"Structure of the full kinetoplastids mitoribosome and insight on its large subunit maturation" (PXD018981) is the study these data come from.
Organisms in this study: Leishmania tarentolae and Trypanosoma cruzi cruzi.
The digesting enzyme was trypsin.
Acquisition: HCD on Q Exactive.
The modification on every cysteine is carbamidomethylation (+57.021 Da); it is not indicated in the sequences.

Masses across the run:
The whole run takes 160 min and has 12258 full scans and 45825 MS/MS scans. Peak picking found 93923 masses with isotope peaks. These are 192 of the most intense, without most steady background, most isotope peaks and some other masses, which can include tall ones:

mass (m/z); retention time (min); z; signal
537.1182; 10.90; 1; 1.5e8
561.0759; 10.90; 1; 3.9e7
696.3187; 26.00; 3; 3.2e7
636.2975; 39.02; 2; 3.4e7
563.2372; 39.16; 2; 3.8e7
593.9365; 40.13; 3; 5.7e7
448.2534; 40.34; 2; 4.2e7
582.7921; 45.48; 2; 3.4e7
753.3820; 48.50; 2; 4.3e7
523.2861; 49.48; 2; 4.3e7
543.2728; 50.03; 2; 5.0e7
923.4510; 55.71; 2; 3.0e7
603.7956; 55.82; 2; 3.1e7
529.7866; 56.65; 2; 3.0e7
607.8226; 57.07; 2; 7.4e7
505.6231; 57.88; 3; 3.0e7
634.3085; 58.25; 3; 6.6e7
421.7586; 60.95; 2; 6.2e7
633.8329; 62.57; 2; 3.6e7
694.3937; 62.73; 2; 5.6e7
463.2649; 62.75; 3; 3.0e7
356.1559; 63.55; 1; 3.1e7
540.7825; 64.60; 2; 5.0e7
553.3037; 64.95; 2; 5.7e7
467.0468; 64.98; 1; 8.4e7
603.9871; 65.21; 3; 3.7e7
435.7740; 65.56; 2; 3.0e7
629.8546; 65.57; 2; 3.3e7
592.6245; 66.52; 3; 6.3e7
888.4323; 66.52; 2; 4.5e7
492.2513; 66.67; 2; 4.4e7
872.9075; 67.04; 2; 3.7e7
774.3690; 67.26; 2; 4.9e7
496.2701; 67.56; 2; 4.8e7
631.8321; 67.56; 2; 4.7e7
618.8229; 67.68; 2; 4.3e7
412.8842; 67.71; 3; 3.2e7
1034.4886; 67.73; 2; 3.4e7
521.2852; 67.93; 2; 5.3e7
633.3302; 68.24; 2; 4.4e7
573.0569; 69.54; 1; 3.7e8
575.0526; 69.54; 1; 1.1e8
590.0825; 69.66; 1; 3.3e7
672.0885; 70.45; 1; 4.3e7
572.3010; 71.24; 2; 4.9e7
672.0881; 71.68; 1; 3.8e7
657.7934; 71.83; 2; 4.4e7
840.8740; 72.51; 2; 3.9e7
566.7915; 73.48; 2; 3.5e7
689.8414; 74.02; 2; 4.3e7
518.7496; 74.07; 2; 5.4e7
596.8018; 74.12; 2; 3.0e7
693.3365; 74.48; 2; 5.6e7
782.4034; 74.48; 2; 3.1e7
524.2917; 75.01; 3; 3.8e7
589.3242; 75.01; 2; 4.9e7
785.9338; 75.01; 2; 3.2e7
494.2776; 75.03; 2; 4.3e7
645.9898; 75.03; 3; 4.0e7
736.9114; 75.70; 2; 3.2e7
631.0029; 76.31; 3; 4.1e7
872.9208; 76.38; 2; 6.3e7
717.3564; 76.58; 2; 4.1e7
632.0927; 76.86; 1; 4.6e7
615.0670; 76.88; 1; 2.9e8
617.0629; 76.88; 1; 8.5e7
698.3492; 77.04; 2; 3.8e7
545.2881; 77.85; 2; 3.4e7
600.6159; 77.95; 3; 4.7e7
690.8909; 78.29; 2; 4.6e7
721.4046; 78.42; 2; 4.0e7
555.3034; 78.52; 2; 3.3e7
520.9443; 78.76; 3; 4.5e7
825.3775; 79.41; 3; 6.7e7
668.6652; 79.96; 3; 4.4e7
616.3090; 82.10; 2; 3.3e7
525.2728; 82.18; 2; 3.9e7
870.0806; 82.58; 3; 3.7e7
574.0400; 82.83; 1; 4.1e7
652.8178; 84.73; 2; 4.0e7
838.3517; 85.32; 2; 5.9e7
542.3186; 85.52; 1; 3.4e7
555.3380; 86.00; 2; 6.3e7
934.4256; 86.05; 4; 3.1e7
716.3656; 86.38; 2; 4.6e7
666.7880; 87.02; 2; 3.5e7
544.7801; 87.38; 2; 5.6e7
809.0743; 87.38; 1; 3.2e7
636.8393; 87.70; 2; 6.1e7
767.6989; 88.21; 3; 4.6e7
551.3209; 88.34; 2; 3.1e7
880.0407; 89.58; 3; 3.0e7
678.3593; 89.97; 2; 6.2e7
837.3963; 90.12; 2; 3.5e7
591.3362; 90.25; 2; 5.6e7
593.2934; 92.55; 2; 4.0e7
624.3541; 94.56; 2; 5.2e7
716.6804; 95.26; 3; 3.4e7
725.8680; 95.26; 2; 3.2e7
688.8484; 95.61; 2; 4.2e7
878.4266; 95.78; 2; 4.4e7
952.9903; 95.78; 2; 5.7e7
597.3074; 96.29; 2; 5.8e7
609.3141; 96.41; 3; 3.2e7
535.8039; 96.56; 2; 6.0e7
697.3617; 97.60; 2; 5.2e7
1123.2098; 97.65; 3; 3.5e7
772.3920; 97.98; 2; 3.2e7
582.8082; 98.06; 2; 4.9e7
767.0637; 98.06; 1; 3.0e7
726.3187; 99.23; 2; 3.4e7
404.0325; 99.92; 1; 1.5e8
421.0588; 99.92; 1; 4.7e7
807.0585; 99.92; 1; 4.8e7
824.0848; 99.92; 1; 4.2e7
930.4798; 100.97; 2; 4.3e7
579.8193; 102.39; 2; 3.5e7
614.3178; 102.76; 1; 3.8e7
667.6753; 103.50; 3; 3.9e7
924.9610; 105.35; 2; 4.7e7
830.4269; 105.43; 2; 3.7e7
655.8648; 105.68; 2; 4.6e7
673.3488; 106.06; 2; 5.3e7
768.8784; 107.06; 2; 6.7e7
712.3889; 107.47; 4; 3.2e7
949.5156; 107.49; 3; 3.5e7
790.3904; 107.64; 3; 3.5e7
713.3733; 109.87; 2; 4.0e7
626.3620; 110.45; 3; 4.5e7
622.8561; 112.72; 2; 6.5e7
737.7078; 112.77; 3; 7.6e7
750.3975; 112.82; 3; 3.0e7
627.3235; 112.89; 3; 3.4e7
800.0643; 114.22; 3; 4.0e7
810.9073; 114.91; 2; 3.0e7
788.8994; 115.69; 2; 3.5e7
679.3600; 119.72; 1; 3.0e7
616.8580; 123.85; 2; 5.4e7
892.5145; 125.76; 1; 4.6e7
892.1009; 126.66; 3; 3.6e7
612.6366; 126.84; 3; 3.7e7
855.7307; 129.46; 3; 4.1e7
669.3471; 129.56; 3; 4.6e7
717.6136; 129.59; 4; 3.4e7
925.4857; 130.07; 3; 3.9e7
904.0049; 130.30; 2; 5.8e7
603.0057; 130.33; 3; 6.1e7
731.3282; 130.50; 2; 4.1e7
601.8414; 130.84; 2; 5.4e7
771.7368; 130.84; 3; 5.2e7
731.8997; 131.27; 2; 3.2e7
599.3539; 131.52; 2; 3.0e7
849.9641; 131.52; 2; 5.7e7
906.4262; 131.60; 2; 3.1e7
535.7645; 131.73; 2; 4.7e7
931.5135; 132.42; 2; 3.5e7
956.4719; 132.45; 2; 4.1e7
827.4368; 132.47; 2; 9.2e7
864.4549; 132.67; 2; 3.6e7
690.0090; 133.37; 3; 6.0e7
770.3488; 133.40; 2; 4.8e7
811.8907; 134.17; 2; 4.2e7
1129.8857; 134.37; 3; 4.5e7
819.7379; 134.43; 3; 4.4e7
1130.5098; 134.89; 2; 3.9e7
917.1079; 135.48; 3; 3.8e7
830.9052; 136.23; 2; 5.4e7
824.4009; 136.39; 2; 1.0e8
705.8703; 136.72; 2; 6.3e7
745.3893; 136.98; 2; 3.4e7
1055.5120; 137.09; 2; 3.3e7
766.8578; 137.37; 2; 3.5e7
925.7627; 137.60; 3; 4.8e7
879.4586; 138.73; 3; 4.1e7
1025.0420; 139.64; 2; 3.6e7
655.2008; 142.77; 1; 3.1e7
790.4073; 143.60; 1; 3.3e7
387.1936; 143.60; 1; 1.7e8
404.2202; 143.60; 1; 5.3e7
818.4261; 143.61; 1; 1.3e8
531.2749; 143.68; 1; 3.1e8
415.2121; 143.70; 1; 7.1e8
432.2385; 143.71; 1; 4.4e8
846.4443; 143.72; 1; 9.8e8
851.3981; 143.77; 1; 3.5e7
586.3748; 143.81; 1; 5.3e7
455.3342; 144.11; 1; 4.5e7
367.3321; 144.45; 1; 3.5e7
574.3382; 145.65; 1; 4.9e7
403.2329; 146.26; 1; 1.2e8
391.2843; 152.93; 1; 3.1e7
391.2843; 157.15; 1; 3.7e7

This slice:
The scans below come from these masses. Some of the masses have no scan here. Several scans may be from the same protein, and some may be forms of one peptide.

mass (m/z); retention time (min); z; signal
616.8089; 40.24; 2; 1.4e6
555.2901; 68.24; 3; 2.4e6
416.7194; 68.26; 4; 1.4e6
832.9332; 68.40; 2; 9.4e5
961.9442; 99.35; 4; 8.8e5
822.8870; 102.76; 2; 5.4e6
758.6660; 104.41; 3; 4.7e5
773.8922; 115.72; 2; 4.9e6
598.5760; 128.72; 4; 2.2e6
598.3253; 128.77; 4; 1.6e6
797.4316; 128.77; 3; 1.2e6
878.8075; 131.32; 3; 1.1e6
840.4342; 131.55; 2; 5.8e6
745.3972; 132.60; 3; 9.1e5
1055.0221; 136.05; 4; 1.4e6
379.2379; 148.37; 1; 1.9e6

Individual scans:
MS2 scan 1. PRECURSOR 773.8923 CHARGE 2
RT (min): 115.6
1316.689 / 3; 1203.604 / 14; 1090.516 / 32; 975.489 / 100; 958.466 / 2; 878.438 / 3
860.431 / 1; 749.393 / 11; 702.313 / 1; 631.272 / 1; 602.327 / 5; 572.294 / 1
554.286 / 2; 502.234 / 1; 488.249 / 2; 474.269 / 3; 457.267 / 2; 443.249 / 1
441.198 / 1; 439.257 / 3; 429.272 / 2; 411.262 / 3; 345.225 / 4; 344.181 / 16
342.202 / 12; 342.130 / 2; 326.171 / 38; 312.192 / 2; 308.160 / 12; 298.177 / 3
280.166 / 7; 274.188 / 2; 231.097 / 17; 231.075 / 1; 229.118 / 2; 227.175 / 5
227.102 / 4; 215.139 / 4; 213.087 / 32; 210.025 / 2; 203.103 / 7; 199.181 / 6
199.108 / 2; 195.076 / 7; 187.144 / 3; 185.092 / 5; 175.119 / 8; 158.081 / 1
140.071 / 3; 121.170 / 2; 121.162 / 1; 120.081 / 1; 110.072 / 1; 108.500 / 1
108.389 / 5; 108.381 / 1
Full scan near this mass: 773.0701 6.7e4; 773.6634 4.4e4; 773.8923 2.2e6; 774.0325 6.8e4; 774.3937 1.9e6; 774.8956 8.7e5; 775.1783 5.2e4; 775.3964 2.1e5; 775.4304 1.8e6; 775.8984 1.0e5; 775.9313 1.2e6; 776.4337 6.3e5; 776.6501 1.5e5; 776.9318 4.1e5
Annotation:
- 975.49: y8
- 326.17: b3-H2O
- 213.09: b2-H2O
- 1090.52: y9
- 231.10: b2
- 344.18: b3
- 1203.60: y10
- 342.20: LLD internal
- 749.39: y6
- 175.12: y1
- 203.10: a2
- 199.18: LL-CO internal
- 227.18: LL internal
- 602.33: y5
- 215.14: TL internal
- 345.23: y3
- 227.10: PE internal
- 439.26: b4-H2O
- 187.14: TL-CO internal
- 474.27: y4
- 878.44: y7
- 1316.69: y11
- 229.12: LD internal
- 457.27: b4
- 554.29: b5-H2O
- 199.11: PE-CO internal
- 488.25: y8++
- 958.47: y8-NH3
- 274.19: y2
- 429.27: a4
- 342.13: DPE internal
- 443.25: TLLD internal
- 120.08: imm F
- 572.29: b5
- 631.27: PEFQE internal
- 860.43: y7-H2O
- 702.31: PEFQEA internal
What it could be:
#1 ETLLDPEFQEAVR (confidence 0.99)
Source protein: Uncharacterized protein (LtaPh_3510000, A0A640KYG1)

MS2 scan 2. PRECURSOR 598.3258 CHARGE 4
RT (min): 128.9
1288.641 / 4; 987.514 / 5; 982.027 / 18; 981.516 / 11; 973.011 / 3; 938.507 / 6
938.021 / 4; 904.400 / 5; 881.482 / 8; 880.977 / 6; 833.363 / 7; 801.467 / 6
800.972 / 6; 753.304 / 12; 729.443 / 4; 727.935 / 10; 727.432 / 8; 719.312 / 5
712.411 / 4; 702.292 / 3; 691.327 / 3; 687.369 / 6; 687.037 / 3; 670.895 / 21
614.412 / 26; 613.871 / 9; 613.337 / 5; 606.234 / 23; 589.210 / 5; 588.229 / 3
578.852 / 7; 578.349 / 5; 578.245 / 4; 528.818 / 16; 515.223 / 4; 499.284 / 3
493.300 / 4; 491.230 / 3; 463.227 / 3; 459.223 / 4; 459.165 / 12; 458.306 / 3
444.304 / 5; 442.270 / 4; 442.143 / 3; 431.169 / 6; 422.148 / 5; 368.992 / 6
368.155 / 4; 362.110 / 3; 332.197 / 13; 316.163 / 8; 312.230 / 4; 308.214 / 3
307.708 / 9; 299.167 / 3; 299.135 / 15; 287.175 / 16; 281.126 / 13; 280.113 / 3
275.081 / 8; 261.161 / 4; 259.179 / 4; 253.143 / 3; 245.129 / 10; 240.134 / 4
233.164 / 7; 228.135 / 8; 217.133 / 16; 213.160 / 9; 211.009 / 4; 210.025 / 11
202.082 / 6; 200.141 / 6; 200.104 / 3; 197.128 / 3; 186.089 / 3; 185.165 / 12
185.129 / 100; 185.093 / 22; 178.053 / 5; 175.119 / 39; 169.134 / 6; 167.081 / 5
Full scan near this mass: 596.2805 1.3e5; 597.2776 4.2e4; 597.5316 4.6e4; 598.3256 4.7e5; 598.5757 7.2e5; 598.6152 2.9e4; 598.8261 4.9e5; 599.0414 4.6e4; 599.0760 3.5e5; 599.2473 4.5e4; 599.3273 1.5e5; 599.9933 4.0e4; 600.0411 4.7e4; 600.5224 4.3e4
Annotation:
- 185.13: b2
- 175.12: y1
- 614.41: y5
- 606.23: PSNCF internal
- 185.09: PS internal
- 670.90: y12++
- 217.13: FP-CO internal
- 528.82: y9++
- 299.14: PSN internal
- 332.20: b3
- 281.13: PSN-H2O internal
- 459.17: PSNC internal
- 185.17: VL-CO internal
- 981.52: y17++
- 727.94: y13++ M+1
- 245.13: FP internal
- 213.16: VL internal
- 307.71: y5++
- 613.87: y11++
- 727.43: y13++
- 228.14: LN internal
- 881.48: y15++ M+1
- 275.08: NC internal
- 233.16: LF-CO internal
- 200.14: LN-CO internal
- 880.98: y15++
- 801.47: y14++ M+1
- 800.97: y14++
- 202.08: SN internal
- 687.37: y18+++ M+1
- 444.30: y3
- 167.08: PS-H2O internal
- 422.15: NCF internal
- 578.35: y10++
- 729.44: y6
- 261.16: LF internal
- 712.41: y6-NH3
- 493.30: y8++
- 938.02: y16++
- 186.09: NA internal
- 973.01: y17-NH3++
- 200.10: AQ internal
- 687.04: y18+++
What it could be:
#1 ALFPSNCFLNAVAQKDAVLRR (confidence 0.99)
Source protein: Uncharacterized protein (LtaPh_3510000, A0A640KYG1)

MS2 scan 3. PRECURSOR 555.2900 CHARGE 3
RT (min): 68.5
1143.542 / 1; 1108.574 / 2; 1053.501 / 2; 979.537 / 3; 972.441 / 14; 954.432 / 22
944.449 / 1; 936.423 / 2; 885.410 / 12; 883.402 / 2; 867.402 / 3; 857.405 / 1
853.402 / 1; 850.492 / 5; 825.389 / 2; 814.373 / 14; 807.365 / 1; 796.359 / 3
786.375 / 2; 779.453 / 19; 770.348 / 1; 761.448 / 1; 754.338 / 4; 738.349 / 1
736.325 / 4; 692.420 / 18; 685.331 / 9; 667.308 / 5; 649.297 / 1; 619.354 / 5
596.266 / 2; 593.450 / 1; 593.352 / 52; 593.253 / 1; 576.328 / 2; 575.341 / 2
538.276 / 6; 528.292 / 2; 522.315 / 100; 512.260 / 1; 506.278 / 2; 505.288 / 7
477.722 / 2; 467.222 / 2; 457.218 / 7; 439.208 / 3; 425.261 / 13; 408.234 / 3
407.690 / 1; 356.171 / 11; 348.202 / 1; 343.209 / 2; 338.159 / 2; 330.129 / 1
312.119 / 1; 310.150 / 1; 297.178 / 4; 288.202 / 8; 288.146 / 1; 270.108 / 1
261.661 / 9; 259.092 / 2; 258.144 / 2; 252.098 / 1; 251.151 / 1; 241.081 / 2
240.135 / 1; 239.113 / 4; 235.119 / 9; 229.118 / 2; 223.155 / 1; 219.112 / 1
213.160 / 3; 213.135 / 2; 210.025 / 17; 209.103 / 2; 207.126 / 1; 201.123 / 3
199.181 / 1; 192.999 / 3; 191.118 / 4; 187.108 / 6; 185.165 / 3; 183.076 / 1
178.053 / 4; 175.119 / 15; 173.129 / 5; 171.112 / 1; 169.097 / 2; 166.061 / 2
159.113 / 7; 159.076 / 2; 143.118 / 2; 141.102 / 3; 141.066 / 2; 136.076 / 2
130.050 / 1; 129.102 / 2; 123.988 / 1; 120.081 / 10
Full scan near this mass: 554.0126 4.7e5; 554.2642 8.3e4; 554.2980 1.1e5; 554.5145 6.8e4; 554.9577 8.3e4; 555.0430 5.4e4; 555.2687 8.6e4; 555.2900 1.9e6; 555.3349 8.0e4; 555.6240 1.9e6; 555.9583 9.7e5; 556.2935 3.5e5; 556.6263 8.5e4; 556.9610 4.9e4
Annotation:
- 522.32: y4
- 593.35: y5
- 954.43: b9-H2O
- 779.45: y7
- 692.42: y6
- 175.12: y1
- 972.44: b9
- 814.37: b7
- 425.26: y3
- 885.41: b8
- 356.17: b3
- 120.08: imm F
- 685.33: b6
- 235.12: PH internal
- 261.66: y4++
- 288.20: y2
- 159.11: SV-CO internal
- 457.22: b4
- 505.29: y4-NH3
- 538.28: b5-H2O
- 187.11: SV internal
- 173.13: TV-CO internal
- 850.49: y8
- 239.11: HT internal
- 297.18: y5++
- 191.12: a2
- 439.21: b4-H2O
- 201.12: TV internal
- 796.36: b7-H2O
- 408.23: y3-NH3
- 979.54: y9
- 141.10: AP-CO internal
- 867.40: b8-H2O
- 143.12: VA-CO internal
- 1053.50: b10-H2O
- 259.09: EE internal
- 1108.57: y10
- 209.10: AH internal
- 169.10: AP internal
- 241.08: EE-H2O internal
- 338.16: b3-H2O
- 576.33: y5-NH3
- 141.07: AS-H2O internal
- 477.72: b9-H2O++
- 213.14: y3++
- 159.08: AS internal
- 786.38: a7
- 467.22: HTVE internal
- 229.12: VE internal
- 258.14: ASV internal
- 240.14: ASV-H2O internal
- 944.45: a9
- 251.15: HL internal
- 330.13: EEA internal
- 310.15: AHT internal
- 407.69: b7++
- 348.20: PHL internal
- 207.13: PH-CO internal
- 171.11: VA internal
- 761.45: y7-H2O
- 219.11: b2
- 223.16: HL-CO internal
- 312.12: EEA-H2O internal
What it could be:
#1 FAHTVEEASVAPHLR (confidence 0.99)
Source protein: Uncharacterized protein (LtaPh_3510000, A0A640KYG1)

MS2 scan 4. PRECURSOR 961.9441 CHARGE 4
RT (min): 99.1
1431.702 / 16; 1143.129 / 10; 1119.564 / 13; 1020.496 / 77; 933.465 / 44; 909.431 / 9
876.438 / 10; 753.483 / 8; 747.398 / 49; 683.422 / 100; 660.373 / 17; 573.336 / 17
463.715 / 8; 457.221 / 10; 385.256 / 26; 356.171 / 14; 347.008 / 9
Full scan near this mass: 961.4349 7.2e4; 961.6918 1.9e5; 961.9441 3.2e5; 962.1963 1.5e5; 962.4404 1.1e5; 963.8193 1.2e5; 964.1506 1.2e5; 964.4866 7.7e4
Annotation:
- 1020.50: y10
- 747.40: y7
- 933.47: y9
- 385.26: y3
- 660.37: y6
- 573.34: y5
- 356.17: b3
- 1119.56: y11
- 876.44: y8
- 457.22: b4
What it could be:
#1 FAHTVEEASVAPHLRGWSSSDGDDGDVSGESSSTPLR as its M+2 isotope (confidence 0.90)
Source protein: Uncharacterized protein (LtaPh_3510000, A0A640KYG1)

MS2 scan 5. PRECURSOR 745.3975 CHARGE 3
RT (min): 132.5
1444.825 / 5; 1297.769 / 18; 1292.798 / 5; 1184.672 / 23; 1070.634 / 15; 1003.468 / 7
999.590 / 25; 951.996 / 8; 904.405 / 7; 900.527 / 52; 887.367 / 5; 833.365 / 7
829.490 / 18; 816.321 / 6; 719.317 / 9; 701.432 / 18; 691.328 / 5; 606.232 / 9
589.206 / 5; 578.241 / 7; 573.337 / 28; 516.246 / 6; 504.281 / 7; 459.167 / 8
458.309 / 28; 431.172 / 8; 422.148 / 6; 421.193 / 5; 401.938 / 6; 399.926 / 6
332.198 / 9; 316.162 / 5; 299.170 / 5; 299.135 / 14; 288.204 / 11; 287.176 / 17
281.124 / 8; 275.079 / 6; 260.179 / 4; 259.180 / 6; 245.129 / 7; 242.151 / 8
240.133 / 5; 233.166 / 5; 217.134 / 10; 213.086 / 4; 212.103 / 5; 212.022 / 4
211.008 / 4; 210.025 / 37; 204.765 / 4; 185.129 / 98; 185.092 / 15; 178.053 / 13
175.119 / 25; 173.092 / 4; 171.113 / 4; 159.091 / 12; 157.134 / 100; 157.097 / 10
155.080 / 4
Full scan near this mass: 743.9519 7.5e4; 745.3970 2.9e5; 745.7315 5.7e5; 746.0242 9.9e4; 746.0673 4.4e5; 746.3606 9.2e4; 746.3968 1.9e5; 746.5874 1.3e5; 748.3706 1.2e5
Compared with scan 2, this peptide measures about 156.10 Da lighter. The peaks in common include that scan's b2, b3 and y1. Moved by the same mass: that scan's y3 to 288.20 (y2 here), y5 to 458.31 (y4 here), y6 to 573.34 (y5 here).
Annotation:
- 157.13: a2
- 185.13: b2
- 900.53: y8
- 458.31: y4
- 573.34: y5
- 175.12: y1
- 999.59: y9
- 1184.67: y11
- 1297.77: y12
- 829.49: y7
- 701.43: y6
- 287.18: y5++
- 1070.63: y10
- 185.09: PS internal
- 299.14: PSN internal
- 288.20: y2
- 157.10: PS-CO internal
- 217.13: FP-CO internal
- 606.23: PSNCF internal
- 719.32: PSNCFL internal
- 332.20: b3
- 952.00: y17++
- 459.17: PSNC internal
- 281.12: PSN-H2O internal
- 242.15: AVA internal
- 245.13: FP internal
- 275.08: NC internal
- 422.15: NCF internal
- 1444.83: y13
- 299.17: LNA internal
- 421.19: CFL internal
- 171.11: AV internal
What it could be:
#1 ALFPSNCFLNAVAQKDAVLR (confidence 0.99)
Source protein: Uncharacterized protein (LtaPh_3510000, A0A640KYG1)

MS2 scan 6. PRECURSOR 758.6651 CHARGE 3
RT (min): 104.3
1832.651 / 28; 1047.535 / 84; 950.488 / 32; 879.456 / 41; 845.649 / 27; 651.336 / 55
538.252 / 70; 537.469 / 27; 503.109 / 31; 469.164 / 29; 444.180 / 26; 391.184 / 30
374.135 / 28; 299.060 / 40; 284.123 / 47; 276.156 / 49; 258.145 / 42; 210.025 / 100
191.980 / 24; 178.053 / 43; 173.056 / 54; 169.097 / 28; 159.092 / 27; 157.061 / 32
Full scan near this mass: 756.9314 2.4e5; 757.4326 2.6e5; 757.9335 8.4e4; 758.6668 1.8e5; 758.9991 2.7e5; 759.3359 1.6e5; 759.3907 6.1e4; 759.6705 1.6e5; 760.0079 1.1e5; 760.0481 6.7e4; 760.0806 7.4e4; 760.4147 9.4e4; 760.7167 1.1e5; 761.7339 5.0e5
Annotation:
- 1047.54: y9
- 538.25: y4
- 651.34: y5
- 173.06: b2
- 276.16: y2
- 284.12: DAP internal
- 258.15: y2-H2O
- 879.46: y7
- 950.49: y8
- 391.18: y3
- 374.14: b4
- 169.10: AP internal
What it could be:
#1 GDNSQDASHEDAPADLLFDEK (confidence 0.90)
Source protein: Uncharacterized protein (LtaPh_3510000, A0A640KYG1)

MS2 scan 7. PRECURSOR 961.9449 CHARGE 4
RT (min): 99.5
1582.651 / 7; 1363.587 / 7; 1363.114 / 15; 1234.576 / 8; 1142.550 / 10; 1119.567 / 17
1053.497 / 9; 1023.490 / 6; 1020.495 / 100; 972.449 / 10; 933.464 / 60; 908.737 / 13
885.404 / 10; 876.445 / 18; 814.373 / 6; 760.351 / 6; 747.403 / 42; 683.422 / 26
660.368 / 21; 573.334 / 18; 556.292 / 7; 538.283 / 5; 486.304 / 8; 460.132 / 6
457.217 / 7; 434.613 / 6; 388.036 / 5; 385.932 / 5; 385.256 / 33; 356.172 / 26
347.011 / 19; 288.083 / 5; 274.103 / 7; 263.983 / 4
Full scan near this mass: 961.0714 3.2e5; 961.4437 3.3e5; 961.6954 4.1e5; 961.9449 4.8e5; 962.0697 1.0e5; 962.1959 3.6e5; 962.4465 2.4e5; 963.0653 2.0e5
Annotation:
- 1020.50: y10
- 933.46: y9
- 747.40: y7
- 385.26: y3
- 356.17: b3
- 660.37: y6
- 876.45: y8
- 573.33: y5
- 1119.57: y11
- 908.74: b26+++
- 885.40: b8
- 1142.55: b11
- 972.45: b9
- 486.30: y4
- 457.22: b4
- 274.10: SGE internal
- 556.29: b5
- 814.37: b7
- 1023.49: b19-NH3++
- 288.08: DGD internal
- 538.28: b5-H2O
What it could be:
#1 FAHTVEEASVAPHLRGWSSSDGDDGDVSGESSSTPLR as its M+2 isotope (confidence 0.99)
Source protein: Uncharacterized protein (LtaPh_3510000, A0A640KYG1)

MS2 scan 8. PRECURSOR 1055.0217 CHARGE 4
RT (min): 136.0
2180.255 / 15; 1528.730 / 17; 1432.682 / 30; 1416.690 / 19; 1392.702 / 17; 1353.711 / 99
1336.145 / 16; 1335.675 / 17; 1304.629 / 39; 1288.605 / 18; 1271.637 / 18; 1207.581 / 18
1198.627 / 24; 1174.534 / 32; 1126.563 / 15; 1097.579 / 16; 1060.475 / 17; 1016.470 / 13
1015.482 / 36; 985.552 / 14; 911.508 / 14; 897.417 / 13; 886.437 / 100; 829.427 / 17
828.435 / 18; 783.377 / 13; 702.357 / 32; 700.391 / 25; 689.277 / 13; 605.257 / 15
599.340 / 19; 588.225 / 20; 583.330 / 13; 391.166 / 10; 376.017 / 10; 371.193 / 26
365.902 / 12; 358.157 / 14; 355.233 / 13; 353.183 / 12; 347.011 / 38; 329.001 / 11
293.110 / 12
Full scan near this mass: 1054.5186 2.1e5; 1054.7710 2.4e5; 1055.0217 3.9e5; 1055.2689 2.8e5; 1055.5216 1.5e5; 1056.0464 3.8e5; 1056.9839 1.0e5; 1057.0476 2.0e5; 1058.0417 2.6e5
Annotation:
- 886.44: y9
- 1353.71: y13
- 1304.63: b11
- 1015.48: y10
- 702.36: y7
- 1174.53: b10-NH3
- 1432.68: b12
- 371.19: QLE internal
- 588.23: b5-NH3
- 1335.68: y13-H2O
- 1060.48: b9-H2O
- 1528.73: b13-NH3
- 605.26: b5
- 1126.56: y11-NH3
- 689.28: b6-NH3
- 355.23: LLQ internal
- 353.18: QLE-H2O internal
- 391.17: b3
What it could be:
#1 QFDDVTKDELLQLEQYEESAVMHLPLKEPSPNTGASR as its M+2 isotope (confidence 0.60)
#2 something unlisted (confidence 0.40)
Source protein: Uncharacterized protein (LtaPh_3510000, A0A640KYG1), if the peptide is right

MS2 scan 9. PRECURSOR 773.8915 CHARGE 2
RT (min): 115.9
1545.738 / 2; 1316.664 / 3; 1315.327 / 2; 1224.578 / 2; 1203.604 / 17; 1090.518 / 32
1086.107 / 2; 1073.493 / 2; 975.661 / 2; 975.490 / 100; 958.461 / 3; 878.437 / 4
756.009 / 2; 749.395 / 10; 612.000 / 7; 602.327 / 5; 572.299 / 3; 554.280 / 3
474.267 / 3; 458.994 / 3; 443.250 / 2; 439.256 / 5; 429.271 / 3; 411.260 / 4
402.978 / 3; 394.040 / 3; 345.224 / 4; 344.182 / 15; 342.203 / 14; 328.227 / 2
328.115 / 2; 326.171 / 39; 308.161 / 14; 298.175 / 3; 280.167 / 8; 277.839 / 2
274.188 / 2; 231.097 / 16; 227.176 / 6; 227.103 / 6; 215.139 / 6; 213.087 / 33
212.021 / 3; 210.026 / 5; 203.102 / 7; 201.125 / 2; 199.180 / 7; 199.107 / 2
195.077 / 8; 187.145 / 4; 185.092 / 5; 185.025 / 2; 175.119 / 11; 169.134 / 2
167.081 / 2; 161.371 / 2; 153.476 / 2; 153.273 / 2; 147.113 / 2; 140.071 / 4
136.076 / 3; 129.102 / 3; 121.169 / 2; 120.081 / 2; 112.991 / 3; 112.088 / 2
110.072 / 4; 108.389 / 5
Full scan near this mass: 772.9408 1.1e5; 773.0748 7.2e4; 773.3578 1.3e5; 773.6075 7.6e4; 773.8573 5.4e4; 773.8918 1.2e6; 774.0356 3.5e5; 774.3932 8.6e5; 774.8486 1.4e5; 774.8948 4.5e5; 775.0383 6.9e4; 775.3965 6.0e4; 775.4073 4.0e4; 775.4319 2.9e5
Same precursor as scan 1 and at about the same time. The peaks in common include that scan's y3, y4, y5, y6, y7, y8, y9 and y10.
Annotation:
- 975.49: y8
- 326.17: b3-H2O
- 213.09: b2-H2O
- 1090.52: y9
- 1203.60: y10
- 231.10: b2
- 344.18: b3
- 342.20: LLD internal
- 175.12: y1
- 749.40: y6
- 199.18: LL-CO internal
- 203.10: a2
- 227.18: LL internal
- 215.14: TL internal
- 227.10: PE internal
- 602.33: y5
- 439.26: b4-H2O
- 878.44: y7
- 345.22: y3
- 187.15: TL-CO internal
- 554.28: b5-H2O
- 474.27: y4
- 958.46: y8-NH3
- 572.30: b5
- 199.11: PE-CO internal
- 1073.49: y9-NH3
- 120.08: imm F
- 274.19: y2
- 443.25: TLLD internal
- 112.09: imm R-NH3
What it could be:
#1 ETLLDPEFQEAVR (confidence 0.99)
Source protein: Uncharacterized protein (LtaPh_3510000, A0A640KYG1)

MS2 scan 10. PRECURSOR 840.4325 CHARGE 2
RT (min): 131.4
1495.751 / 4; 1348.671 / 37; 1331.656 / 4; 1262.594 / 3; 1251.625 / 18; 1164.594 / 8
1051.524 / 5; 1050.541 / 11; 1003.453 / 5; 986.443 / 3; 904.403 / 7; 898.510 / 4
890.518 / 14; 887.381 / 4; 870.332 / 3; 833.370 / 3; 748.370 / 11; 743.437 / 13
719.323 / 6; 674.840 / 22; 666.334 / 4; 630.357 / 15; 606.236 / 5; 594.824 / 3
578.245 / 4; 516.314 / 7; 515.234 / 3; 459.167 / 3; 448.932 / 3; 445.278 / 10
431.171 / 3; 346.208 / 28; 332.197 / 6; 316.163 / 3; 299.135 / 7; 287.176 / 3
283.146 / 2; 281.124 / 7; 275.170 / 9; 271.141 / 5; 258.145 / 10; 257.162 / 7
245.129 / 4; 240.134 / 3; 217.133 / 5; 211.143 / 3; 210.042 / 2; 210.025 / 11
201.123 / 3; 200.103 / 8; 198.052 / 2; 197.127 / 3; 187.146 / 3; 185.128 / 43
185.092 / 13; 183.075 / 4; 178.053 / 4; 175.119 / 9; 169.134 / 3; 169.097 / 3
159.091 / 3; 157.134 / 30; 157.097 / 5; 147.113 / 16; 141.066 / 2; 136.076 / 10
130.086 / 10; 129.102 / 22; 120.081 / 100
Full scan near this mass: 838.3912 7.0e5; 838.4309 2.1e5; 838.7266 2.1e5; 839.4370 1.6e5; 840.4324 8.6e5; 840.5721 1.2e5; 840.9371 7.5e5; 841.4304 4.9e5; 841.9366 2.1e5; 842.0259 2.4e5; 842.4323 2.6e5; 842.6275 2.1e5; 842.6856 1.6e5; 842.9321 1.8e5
Compared with scan 5, the neutral mass is about 554.32 Da lighter. Shared peaks include that scan's b2 and b3. Shifted by that mass: scan 5's y6 to 147.11 (y1 here), y7 to 275.17 (y2 here), y8 to 346.21 (y3 here), y9 to 445.28 (y4 here), y10 to 516.31 (y5 here).
Annotation:
- 120.08: imm F
- 185.13: b2
- 1348.67: y12
- 157.13: a2
- 346.21: y3
- 129.10: y1-H2O
- 674.84: y12++
- 1251.63: y11
- 147.11: y1
- 630.36: y6
- 890.52: y8
- 743.44: y7
- 185.09: PS internal
- 1050.54: y9
- 748.37: y13++
- 258.15: y2-NH3
- 130.09: y1-NH3
- 445.28: y4
- 275.17: y2
- 1164.59: y10
- 200.10: AQ internal
- 299.14: PSN internal
- 516.31: y5
- 257.16: y2-H2O
- 281.12: PSN-H2O internal
- 719.32: PSNCFL internal
- 332.20: b3
- 606.24: PSNCF internal
- 217.13: FP-CO internal
- 157.10: PS-CO internal
- 1495.75: y13
- 1331.66: y12-NH3
- 245.13: FP internal
- 459.17: PSNC internal
What it could be:
#1 ALFPSNCFLNAVAQK (confidence 0.99)
Source protein: Uncharacterized protein (LtaPh_3510000, A0A640KYG1)

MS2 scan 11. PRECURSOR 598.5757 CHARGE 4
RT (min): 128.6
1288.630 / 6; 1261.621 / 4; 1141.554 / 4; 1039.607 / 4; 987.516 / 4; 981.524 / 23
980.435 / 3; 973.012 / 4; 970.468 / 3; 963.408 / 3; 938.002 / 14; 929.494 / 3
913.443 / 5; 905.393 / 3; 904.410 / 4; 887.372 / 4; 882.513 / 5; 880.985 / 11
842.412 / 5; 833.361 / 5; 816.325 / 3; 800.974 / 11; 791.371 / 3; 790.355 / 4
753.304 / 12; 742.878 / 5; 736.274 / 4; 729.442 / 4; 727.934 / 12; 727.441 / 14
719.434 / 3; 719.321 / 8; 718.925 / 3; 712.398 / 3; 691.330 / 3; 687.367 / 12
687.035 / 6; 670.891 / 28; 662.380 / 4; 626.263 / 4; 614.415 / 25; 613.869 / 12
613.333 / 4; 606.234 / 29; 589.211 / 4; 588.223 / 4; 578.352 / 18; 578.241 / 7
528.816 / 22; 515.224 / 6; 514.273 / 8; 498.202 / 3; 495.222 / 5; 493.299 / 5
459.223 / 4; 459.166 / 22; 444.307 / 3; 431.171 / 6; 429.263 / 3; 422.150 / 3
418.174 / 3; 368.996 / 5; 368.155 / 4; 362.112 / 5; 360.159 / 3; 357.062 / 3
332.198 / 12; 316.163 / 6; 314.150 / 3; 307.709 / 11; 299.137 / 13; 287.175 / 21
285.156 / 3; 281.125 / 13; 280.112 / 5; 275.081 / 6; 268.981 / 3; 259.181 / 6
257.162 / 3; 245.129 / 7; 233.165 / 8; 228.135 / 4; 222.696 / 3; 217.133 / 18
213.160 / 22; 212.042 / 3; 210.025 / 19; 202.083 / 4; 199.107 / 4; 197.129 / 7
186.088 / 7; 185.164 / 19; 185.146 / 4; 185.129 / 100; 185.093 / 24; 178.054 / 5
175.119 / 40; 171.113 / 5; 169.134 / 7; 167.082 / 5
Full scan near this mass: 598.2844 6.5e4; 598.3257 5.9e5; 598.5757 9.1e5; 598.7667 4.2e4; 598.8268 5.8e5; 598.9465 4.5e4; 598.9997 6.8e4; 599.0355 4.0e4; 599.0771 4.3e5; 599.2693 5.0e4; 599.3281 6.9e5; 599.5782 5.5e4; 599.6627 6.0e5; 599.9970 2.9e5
Annotation:
- 185.13: b2
- 175.12: y1
- 606.23: PSNCF internal
- 670.89: y12++
- 614.42: y5
- 185.09: PS internal
- 981.52: y17++
- 459.17: PSNC internal
- 213.16: VL internal
- 528.82: y9++
- 185.16: VL-CO internal
- 578.35: y10++
- 217.13: FP-CO internal
- 727.44: y13++
- 938.00: y16++
- 299.14: PSN internal
- 281.13: PSN-H2O internal
- 687.37: y18+++ M+1
- 332.20: b3
- 613.87: y11++
- 307.71: y5++
- 880.99: y15++
- 800.97: y14++
- 719.32: PSNCFL internal
- 245.13: FP internal
- 186.09: NA internal
- 687.04: y18+++
- 275.08: NC internal
- 167.08: PS-H2O internal
- 493.30: y8++
- 171.11: AV internal
- 362.11: SNC internal
- 662.38: y12-NH3++
- 973.01: y17-NH3++
- 202.08: SN internal
- 790.36: b7
- 228.14: LN internal
- 1039.61: y9-NH3
- 729.44: y6
- 444.31: y3
- 285.16: NAV internal
- 929.49: y16-NH3++
- 422.15: NCF internal
- 718.93: y13-NH3++
- 257.16: QK internal
- 429.26: y7++
What it could be:
#1 ALFPSNCFLNAVAQKDAVLRR as its M+1 isotope (confidence 0.99)
Source protein: Uncharacterized protein (LtaPh_3510000, A0A640KYG1)

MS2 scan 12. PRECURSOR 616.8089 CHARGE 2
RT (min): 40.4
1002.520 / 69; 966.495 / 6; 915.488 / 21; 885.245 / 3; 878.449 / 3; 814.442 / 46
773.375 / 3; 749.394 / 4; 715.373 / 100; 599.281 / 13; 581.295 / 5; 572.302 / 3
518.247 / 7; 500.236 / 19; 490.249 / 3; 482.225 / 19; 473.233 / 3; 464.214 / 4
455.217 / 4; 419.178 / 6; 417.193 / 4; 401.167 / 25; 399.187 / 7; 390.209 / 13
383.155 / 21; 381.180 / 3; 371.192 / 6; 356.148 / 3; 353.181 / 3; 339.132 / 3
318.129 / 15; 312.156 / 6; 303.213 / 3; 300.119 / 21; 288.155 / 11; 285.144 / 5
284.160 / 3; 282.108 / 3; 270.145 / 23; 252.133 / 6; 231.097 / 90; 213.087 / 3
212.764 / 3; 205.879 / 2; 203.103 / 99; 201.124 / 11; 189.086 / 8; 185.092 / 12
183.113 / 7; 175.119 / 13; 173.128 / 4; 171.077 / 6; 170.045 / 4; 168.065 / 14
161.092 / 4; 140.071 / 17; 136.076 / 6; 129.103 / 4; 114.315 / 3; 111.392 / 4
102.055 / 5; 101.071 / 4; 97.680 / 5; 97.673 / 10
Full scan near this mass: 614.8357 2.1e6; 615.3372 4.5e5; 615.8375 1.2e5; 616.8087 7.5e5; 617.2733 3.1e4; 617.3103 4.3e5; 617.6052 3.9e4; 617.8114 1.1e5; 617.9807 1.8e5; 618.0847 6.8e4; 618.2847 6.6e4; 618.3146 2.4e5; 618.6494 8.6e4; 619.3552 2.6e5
Annotation:
- 715.37: y6
- 203.10: a2
- 231.10: b2
- 1002.52: y9
- 814.44: y7
- 401.17: b4-H2O
- 270.15: STV-H2O internal
- 300.12: b3-H2O
- 915.49: y8
- 500.24: b5-H2O
- 318.13: b3
- 599.28: y5-NH3
- 175.12: y1
- 390.21: y3
- 288.16: STV internal
- 201.12: TV internal
- 189.09: ST internal
- 518.25: b5
- 183.11: TV-H2O internal
- 171.08: ST-H2O internal
- 419.18: b4
- 102.06: imm E
- 173.13: TV-CO internal
- 161.09: ST-CO internal
- 490.25: a5
- 213.09: b2-H2O
What it could be:
#1 TESTVVPENTR (confidence 0.99)
Source protein: Uncharacterized protein (LtaPh_3510000, A0A640KYG1)

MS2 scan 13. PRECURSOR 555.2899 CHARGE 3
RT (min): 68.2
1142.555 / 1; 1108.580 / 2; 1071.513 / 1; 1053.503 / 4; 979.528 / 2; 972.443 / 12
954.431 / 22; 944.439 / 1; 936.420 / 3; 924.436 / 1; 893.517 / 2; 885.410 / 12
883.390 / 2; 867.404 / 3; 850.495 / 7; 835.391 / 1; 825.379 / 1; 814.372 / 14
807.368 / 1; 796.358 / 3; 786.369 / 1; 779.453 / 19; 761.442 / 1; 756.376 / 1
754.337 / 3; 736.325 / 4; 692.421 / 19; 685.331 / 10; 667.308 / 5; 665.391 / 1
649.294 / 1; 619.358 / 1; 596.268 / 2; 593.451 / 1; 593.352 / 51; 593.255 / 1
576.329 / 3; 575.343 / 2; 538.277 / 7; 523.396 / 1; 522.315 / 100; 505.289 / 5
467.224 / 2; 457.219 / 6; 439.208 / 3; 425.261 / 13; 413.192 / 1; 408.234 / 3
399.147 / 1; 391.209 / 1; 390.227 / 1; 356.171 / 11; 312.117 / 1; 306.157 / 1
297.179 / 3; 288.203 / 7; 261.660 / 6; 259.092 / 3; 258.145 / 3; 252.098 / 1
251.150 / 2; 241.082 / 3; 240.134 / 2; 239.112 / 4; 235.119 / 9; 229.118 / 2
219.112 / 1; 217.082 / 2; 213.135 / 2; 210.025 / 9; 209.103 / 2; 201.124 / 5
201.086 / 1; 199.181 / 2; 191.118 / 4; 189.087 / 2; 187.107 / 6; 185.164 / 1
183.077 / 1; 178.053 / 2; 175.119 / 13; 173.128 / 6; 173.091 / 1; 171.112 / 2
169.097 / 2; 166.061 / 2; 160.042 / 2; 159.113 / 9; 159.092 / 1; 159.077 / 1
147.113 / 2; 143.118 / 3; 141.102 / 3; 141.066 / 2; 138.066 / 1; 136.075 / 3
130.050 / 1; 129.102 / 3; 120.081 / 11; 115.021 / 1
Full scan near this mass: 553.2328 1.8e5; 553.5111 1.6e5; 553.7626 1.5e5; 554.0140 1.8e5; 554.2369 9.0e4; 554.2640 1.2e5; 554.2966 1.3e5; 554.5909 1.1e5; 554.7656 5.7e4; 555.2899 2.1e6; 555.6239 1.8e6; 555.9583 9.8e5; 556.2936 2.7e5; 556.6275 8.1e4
The same precursor as scan 3 and at about the same time. Shared peaks include scan 3's y4++, y5, y5++, y6, y7, y8, y9 and y10.
Annotation:
- 522.32: y4
- 593.35: y5
- 954.43: b9-H2O
- 779.45: y7
- 692.42: y6
- 814.37: b7
- 175.12: y1
- 425.26: y3
- 972.44: b9
- 885.41: b8
- 356.17: b3
- 120.08: imm F
- 685.33: b6
- 159.11: SV-CO internal
- 235.12: PH internal
- 288.20: y2
- 538.28: b5-H2O
- 850.50: y8
- 457.22: b4
- 261.66: y4++
- 187.11: SV internal
- 173.13: TV-CO internal
- 505.29: y4-NH3
- 201.12: TV internal
- 191.12: a2
- 1053.50: b10-H2O
- 239.11: HT internal
- 297.18: y5++
- 796.36: b7-H2O
- 259.09: EE internal
- 143.12: VA-CO internal
- 241.08: EE-H2O internal
- 141.10: AP-CO internal
- 258.15: ASV internal
- 439.21: b4-H2O
- 867.40: b8-H2O
- 408.23: y3-NH3
- 576.33: y5-NH3
- 213.14: y3++
- 251.15: HL internal
- 467.22: HTVE internal
- 229.12: VE internal
- 171.11: VA internal
- 240.13: ASV-H2O internal
- 169.10: AP internal
- 209.10: AH internal
- 1108.58: y10
- 141.07: AS-H2O internal
- 979.53: y9
- 201.09: EA internal
- 390.23: y7++
- 219.11: b2
- 761.44: y7-H2O
- 306.16: APH internal
- 1071.51: b10
- 159.08: AS internal
- 1142.56: b11
- 173.09: EA-CO internal
- 183.08: EA-H2O internal
What it could be:
#1 FAHTVEEASVAPHLR (confidence 0.99)
Source protein: Uncharacterized protein (LtaPh_3510000, A0A640KYG1)

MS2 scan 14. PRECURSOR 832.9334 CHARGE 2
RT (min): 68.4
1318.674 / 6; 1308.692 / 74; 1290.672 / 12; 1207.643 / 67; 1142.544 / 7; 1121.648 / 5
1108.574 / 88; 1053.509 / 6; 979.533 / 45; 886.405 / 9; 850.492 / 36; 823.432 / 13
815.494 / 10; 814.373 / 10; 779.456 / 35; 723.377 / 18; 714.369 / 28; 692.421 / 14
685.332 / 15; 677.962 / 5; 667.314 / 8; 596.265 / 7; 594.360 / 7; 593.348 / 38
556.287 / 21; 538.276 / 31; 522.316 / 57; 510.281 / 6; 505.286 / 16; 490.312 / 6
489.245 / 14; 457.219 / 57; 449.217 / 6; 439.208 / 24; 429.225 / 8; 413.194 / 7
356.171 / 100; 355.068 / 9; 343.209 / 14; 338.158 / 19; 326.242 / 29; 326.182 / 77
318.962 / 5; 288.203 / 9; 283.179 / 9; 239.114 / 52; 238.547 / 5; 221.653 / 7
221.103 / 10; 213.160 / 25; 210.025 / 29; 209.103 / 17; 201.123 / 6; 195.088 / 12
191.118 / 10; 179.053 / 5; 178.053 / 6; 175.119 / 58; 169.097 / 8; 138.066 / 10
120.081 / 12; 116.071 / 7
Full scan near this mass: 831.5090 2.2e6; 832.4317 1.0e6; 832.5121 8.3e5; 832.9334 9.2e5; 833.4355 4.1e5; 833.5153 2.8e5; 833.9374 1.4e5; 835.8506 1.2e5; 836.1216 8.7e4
Annotation:
- 356.17: b3
- 1108.57: y10
- 1308.69: y12
- 1207.64: y11
- 175.12: y1
- 522.32: y4
- 457.22: b4
- 239.11: HT internal
- 979.53: y9
- 593.35: y5
- 850.49: y8
- 779.46: y7
- 538.28: b5-H2O
- 714.37: y13-H2O++
- 439.21: b4-H2O
- 556.29: b5
- 338.16: b3-H2O
- 723.38: y13++
- 209.10: AH internal
- 505.29: y4-NH3
- 685.33: b6
- 692.42: y6
- 823.43: precursor-H2O++
- 1290.67: y12-H2O
- 120.08: imm F
- 814.37: b7
- 221.10: HT-H2O internal
- 191.12: a2
- 288.20: y2
- 667.31: b6-H2O
- 429.23: a4
- 169.10: AP internal
- 1142.54: b11
- 1053.51: b10-H2O
- 201.12: TV internal
What it could be:
#1 FAHTVEEASVAPHLR as its M+1 isotope (confidence 0.99)
Source protein: Uncharacterized protein (LtaPh_3510000, A0A640KYG1)

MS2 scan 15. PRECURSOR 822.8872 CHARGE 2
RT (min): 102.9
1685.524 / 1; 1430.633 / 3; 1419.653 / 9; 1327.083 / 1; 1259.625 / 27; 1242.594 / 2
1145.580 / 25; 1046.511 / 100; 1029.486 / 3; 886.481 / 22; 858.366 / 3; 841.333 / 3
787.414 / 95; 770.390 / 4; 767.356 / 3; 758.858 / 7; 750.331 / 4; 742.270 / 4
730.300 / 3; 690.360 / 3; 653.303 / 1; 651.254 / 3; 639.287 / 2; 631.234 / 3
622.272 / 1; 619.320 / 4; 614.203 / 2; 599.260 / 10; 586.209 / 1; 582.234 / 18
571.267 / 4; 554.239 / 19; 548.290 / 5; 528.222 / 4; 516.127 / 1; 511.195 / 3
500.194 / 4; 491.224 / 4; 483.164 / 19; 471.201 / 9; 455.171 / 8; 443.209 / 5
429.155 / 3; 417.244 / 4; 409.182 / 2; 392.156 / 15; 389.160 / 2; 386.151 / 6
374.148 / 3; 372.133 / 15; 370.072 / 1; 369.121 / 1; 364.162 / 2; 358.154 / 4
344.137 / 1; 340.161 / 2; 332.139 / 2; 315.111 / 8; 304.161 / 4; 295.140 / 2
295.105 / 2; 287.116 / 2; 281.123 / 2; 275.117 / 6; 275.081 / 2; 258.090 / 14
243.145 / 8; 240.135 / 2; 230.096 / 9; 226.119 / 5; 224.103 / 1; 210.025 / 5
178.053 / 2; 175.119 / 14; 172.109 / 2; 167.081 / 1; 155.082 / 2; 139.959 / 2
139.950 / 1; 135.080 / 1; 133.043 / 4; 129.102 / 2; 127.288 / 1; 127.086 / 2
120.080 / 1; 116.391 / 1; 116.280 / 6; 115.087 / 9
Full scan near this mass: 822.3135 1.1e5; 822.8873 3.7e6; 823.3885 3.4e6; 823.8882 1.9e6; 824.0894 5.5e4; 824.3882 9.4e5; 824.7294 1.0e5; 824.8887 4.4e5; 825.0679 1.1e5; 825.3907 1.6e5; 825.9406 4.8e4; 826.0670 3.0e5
Annotation:
- 1046.51: y9
- 787.41: y7
- 1259.63: y11
- 1145.58: y10
- 886.48: y8
- 483.16: b5-NH3
- 582.23: b6-NH3
- 372.13: PCN internal
- 258.09: PC internal
- 175.12: y1
- 599.26: b6
- 471.20: PCNV internal
- 1419.65: y12
- 230.10: PC-CO internal
- 315.11: GPC internal
- 758.86: y13++
- 386.15: b4
- 548.29: y4
- 226.12: b3
- 304.16: y2
- 500.19: b5
- 770.39: y7-NH3
- 571.27: a6
- 417.24: y3
- 133.04: imm C(cam)
- 358.15: a4
- 742.27: b7-NH3
- 619.32: y5
- 429.16: GPCN internal
- 858.37: b8
- 841.33: b8-NH3
- 1029.49: y9-NH3
- 730.30: PCNVCV internal
- 374.15: CNV internal
- 690.36: y6
- 631.23: PCNVC internal
- 1242.59: y11-NH3
- 127.09: GP-CO internal
- 155.08: GP internal
- 240.14: PAA internal
- 275.08: CN internal
What it could be:
#1 AGPCNVCVPAAMLER (confidence 0.99)
Source protein: Uncharacterized protein (LtaPh_3510000, A0A640KYG1)

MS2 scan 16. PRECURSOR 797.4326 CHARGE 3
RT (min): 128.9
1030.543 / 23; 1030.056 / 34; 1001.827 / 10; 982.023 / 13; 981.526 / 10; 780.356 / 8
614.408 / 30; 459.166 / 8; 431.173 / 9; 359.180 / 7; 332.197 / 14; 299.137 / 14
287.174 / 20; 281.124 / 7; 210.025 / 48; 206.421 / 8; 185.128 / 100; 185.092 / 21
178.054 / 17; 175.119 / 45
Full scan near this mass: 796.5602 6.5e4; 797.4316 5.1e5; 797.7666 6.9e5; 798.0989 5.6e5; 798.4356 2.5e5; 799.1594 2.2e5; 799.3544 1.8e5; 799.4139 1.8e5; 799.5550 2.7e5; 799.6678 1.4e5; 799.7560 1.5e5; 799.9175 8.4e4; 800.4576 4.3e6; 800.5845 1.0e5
The same neutral mass as scan 2, at another charge and at about the same time. Shared peaks include that scan's b2, b3, y1, y5 and y17++.
Annotation:
- 185.13: b2
- 175.12: y1
- 1030.06: y18++
- 614.41: y5
- 1030.54: b19++
- 185.09: PS internal
- 299.14: PSN internal
- 332.20: b3
- 982.02: y17++ M+1
- 981.53: y17++
- 459.17: PSNC internal
- 281.12: PSN-H2O internal
What it could be:
#1 ALFPSNCFLNAVAQKDAVLRR (confidence 0.90)
Source protein: Uncharacterized protein (LtaPh_3510000, A0A640KYG1)

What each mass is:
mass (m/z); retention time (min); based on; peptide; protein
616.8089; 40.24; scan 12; TESTVVPENTR; Uncharacterized protein (A0A640KYG1)
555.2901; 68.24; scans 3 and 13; FAHTVEEASVAPHLR; Uncharacterized protein (A0A640KYG1)
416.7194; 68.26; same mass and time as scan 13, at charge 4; FAHTVEEASVAPHLR; Uncharacterized protein (A0A640KYG1)
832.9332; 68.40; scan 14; FAHTVEEASVAPHLR as its M+1 isotope; Uncharacterized protein (A0A640KYG1)
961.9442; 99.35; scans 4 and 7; FAHTVEEASVAPHLRGWSSSDGDDGDVSGESSSTPLR as its M+2 isotope; Uncharacterized protein (A0A640KYG1)
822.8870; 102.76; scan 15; AGPCNVCVPAAMLER; Uncharacterized protein (A0A640KYG1)
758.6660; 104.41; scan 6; GDNSQDASHEDAPADLLFDEK; Uncharacterized protein (A0A640KYG1)
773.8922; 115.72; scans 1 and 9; ETLLDPEFQEAVR; Uncharacterized protein (A0A640KYG1)
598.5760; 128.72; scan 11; ALFPSNCFLNAVAQKDAVLRR as its M+1 isotope; Uncharacterized protein (A0A640KYG1)
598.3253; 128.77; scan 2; ALFPSNCFLNAVAQKDAVLRR; Uncharacterized protein (A0A640KYG1)
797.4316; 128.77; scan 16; ALFPSNCFLNAVAQKDAVLRR; Uncharacterized protein (A0A640KYG1)
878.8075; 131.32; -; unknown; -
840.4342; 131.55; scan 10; ALFPSNCFLNAVAQK; Uncharacterized protein (A0A640KYG1)
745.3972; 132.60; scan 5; ALFPSNCFLNAVAQKDAVLR; Uncharacterized protein (A0A640KYG1)
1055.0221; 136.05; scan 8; QFDDVTKDELLQLEQYEESAVMHLPLKEPSPNTGASR as its M+2 isotope (uncertain); Uncharacterized protein (A0A640KYG1), if the peptide is right
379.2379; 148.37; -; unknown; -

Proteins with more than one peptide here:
- Scans 1, 2, 3, 4, 5, 6, 7, 9, 10, 11, 12, 13, 14, 15 and 16: 9 peptides of Uncharacterized protein (LtaPh_3510000, A0A640KYG1). These scans cover residues 300-331, 412-447 and 458-507 of its 587 residues. Scan 8 may belong here too.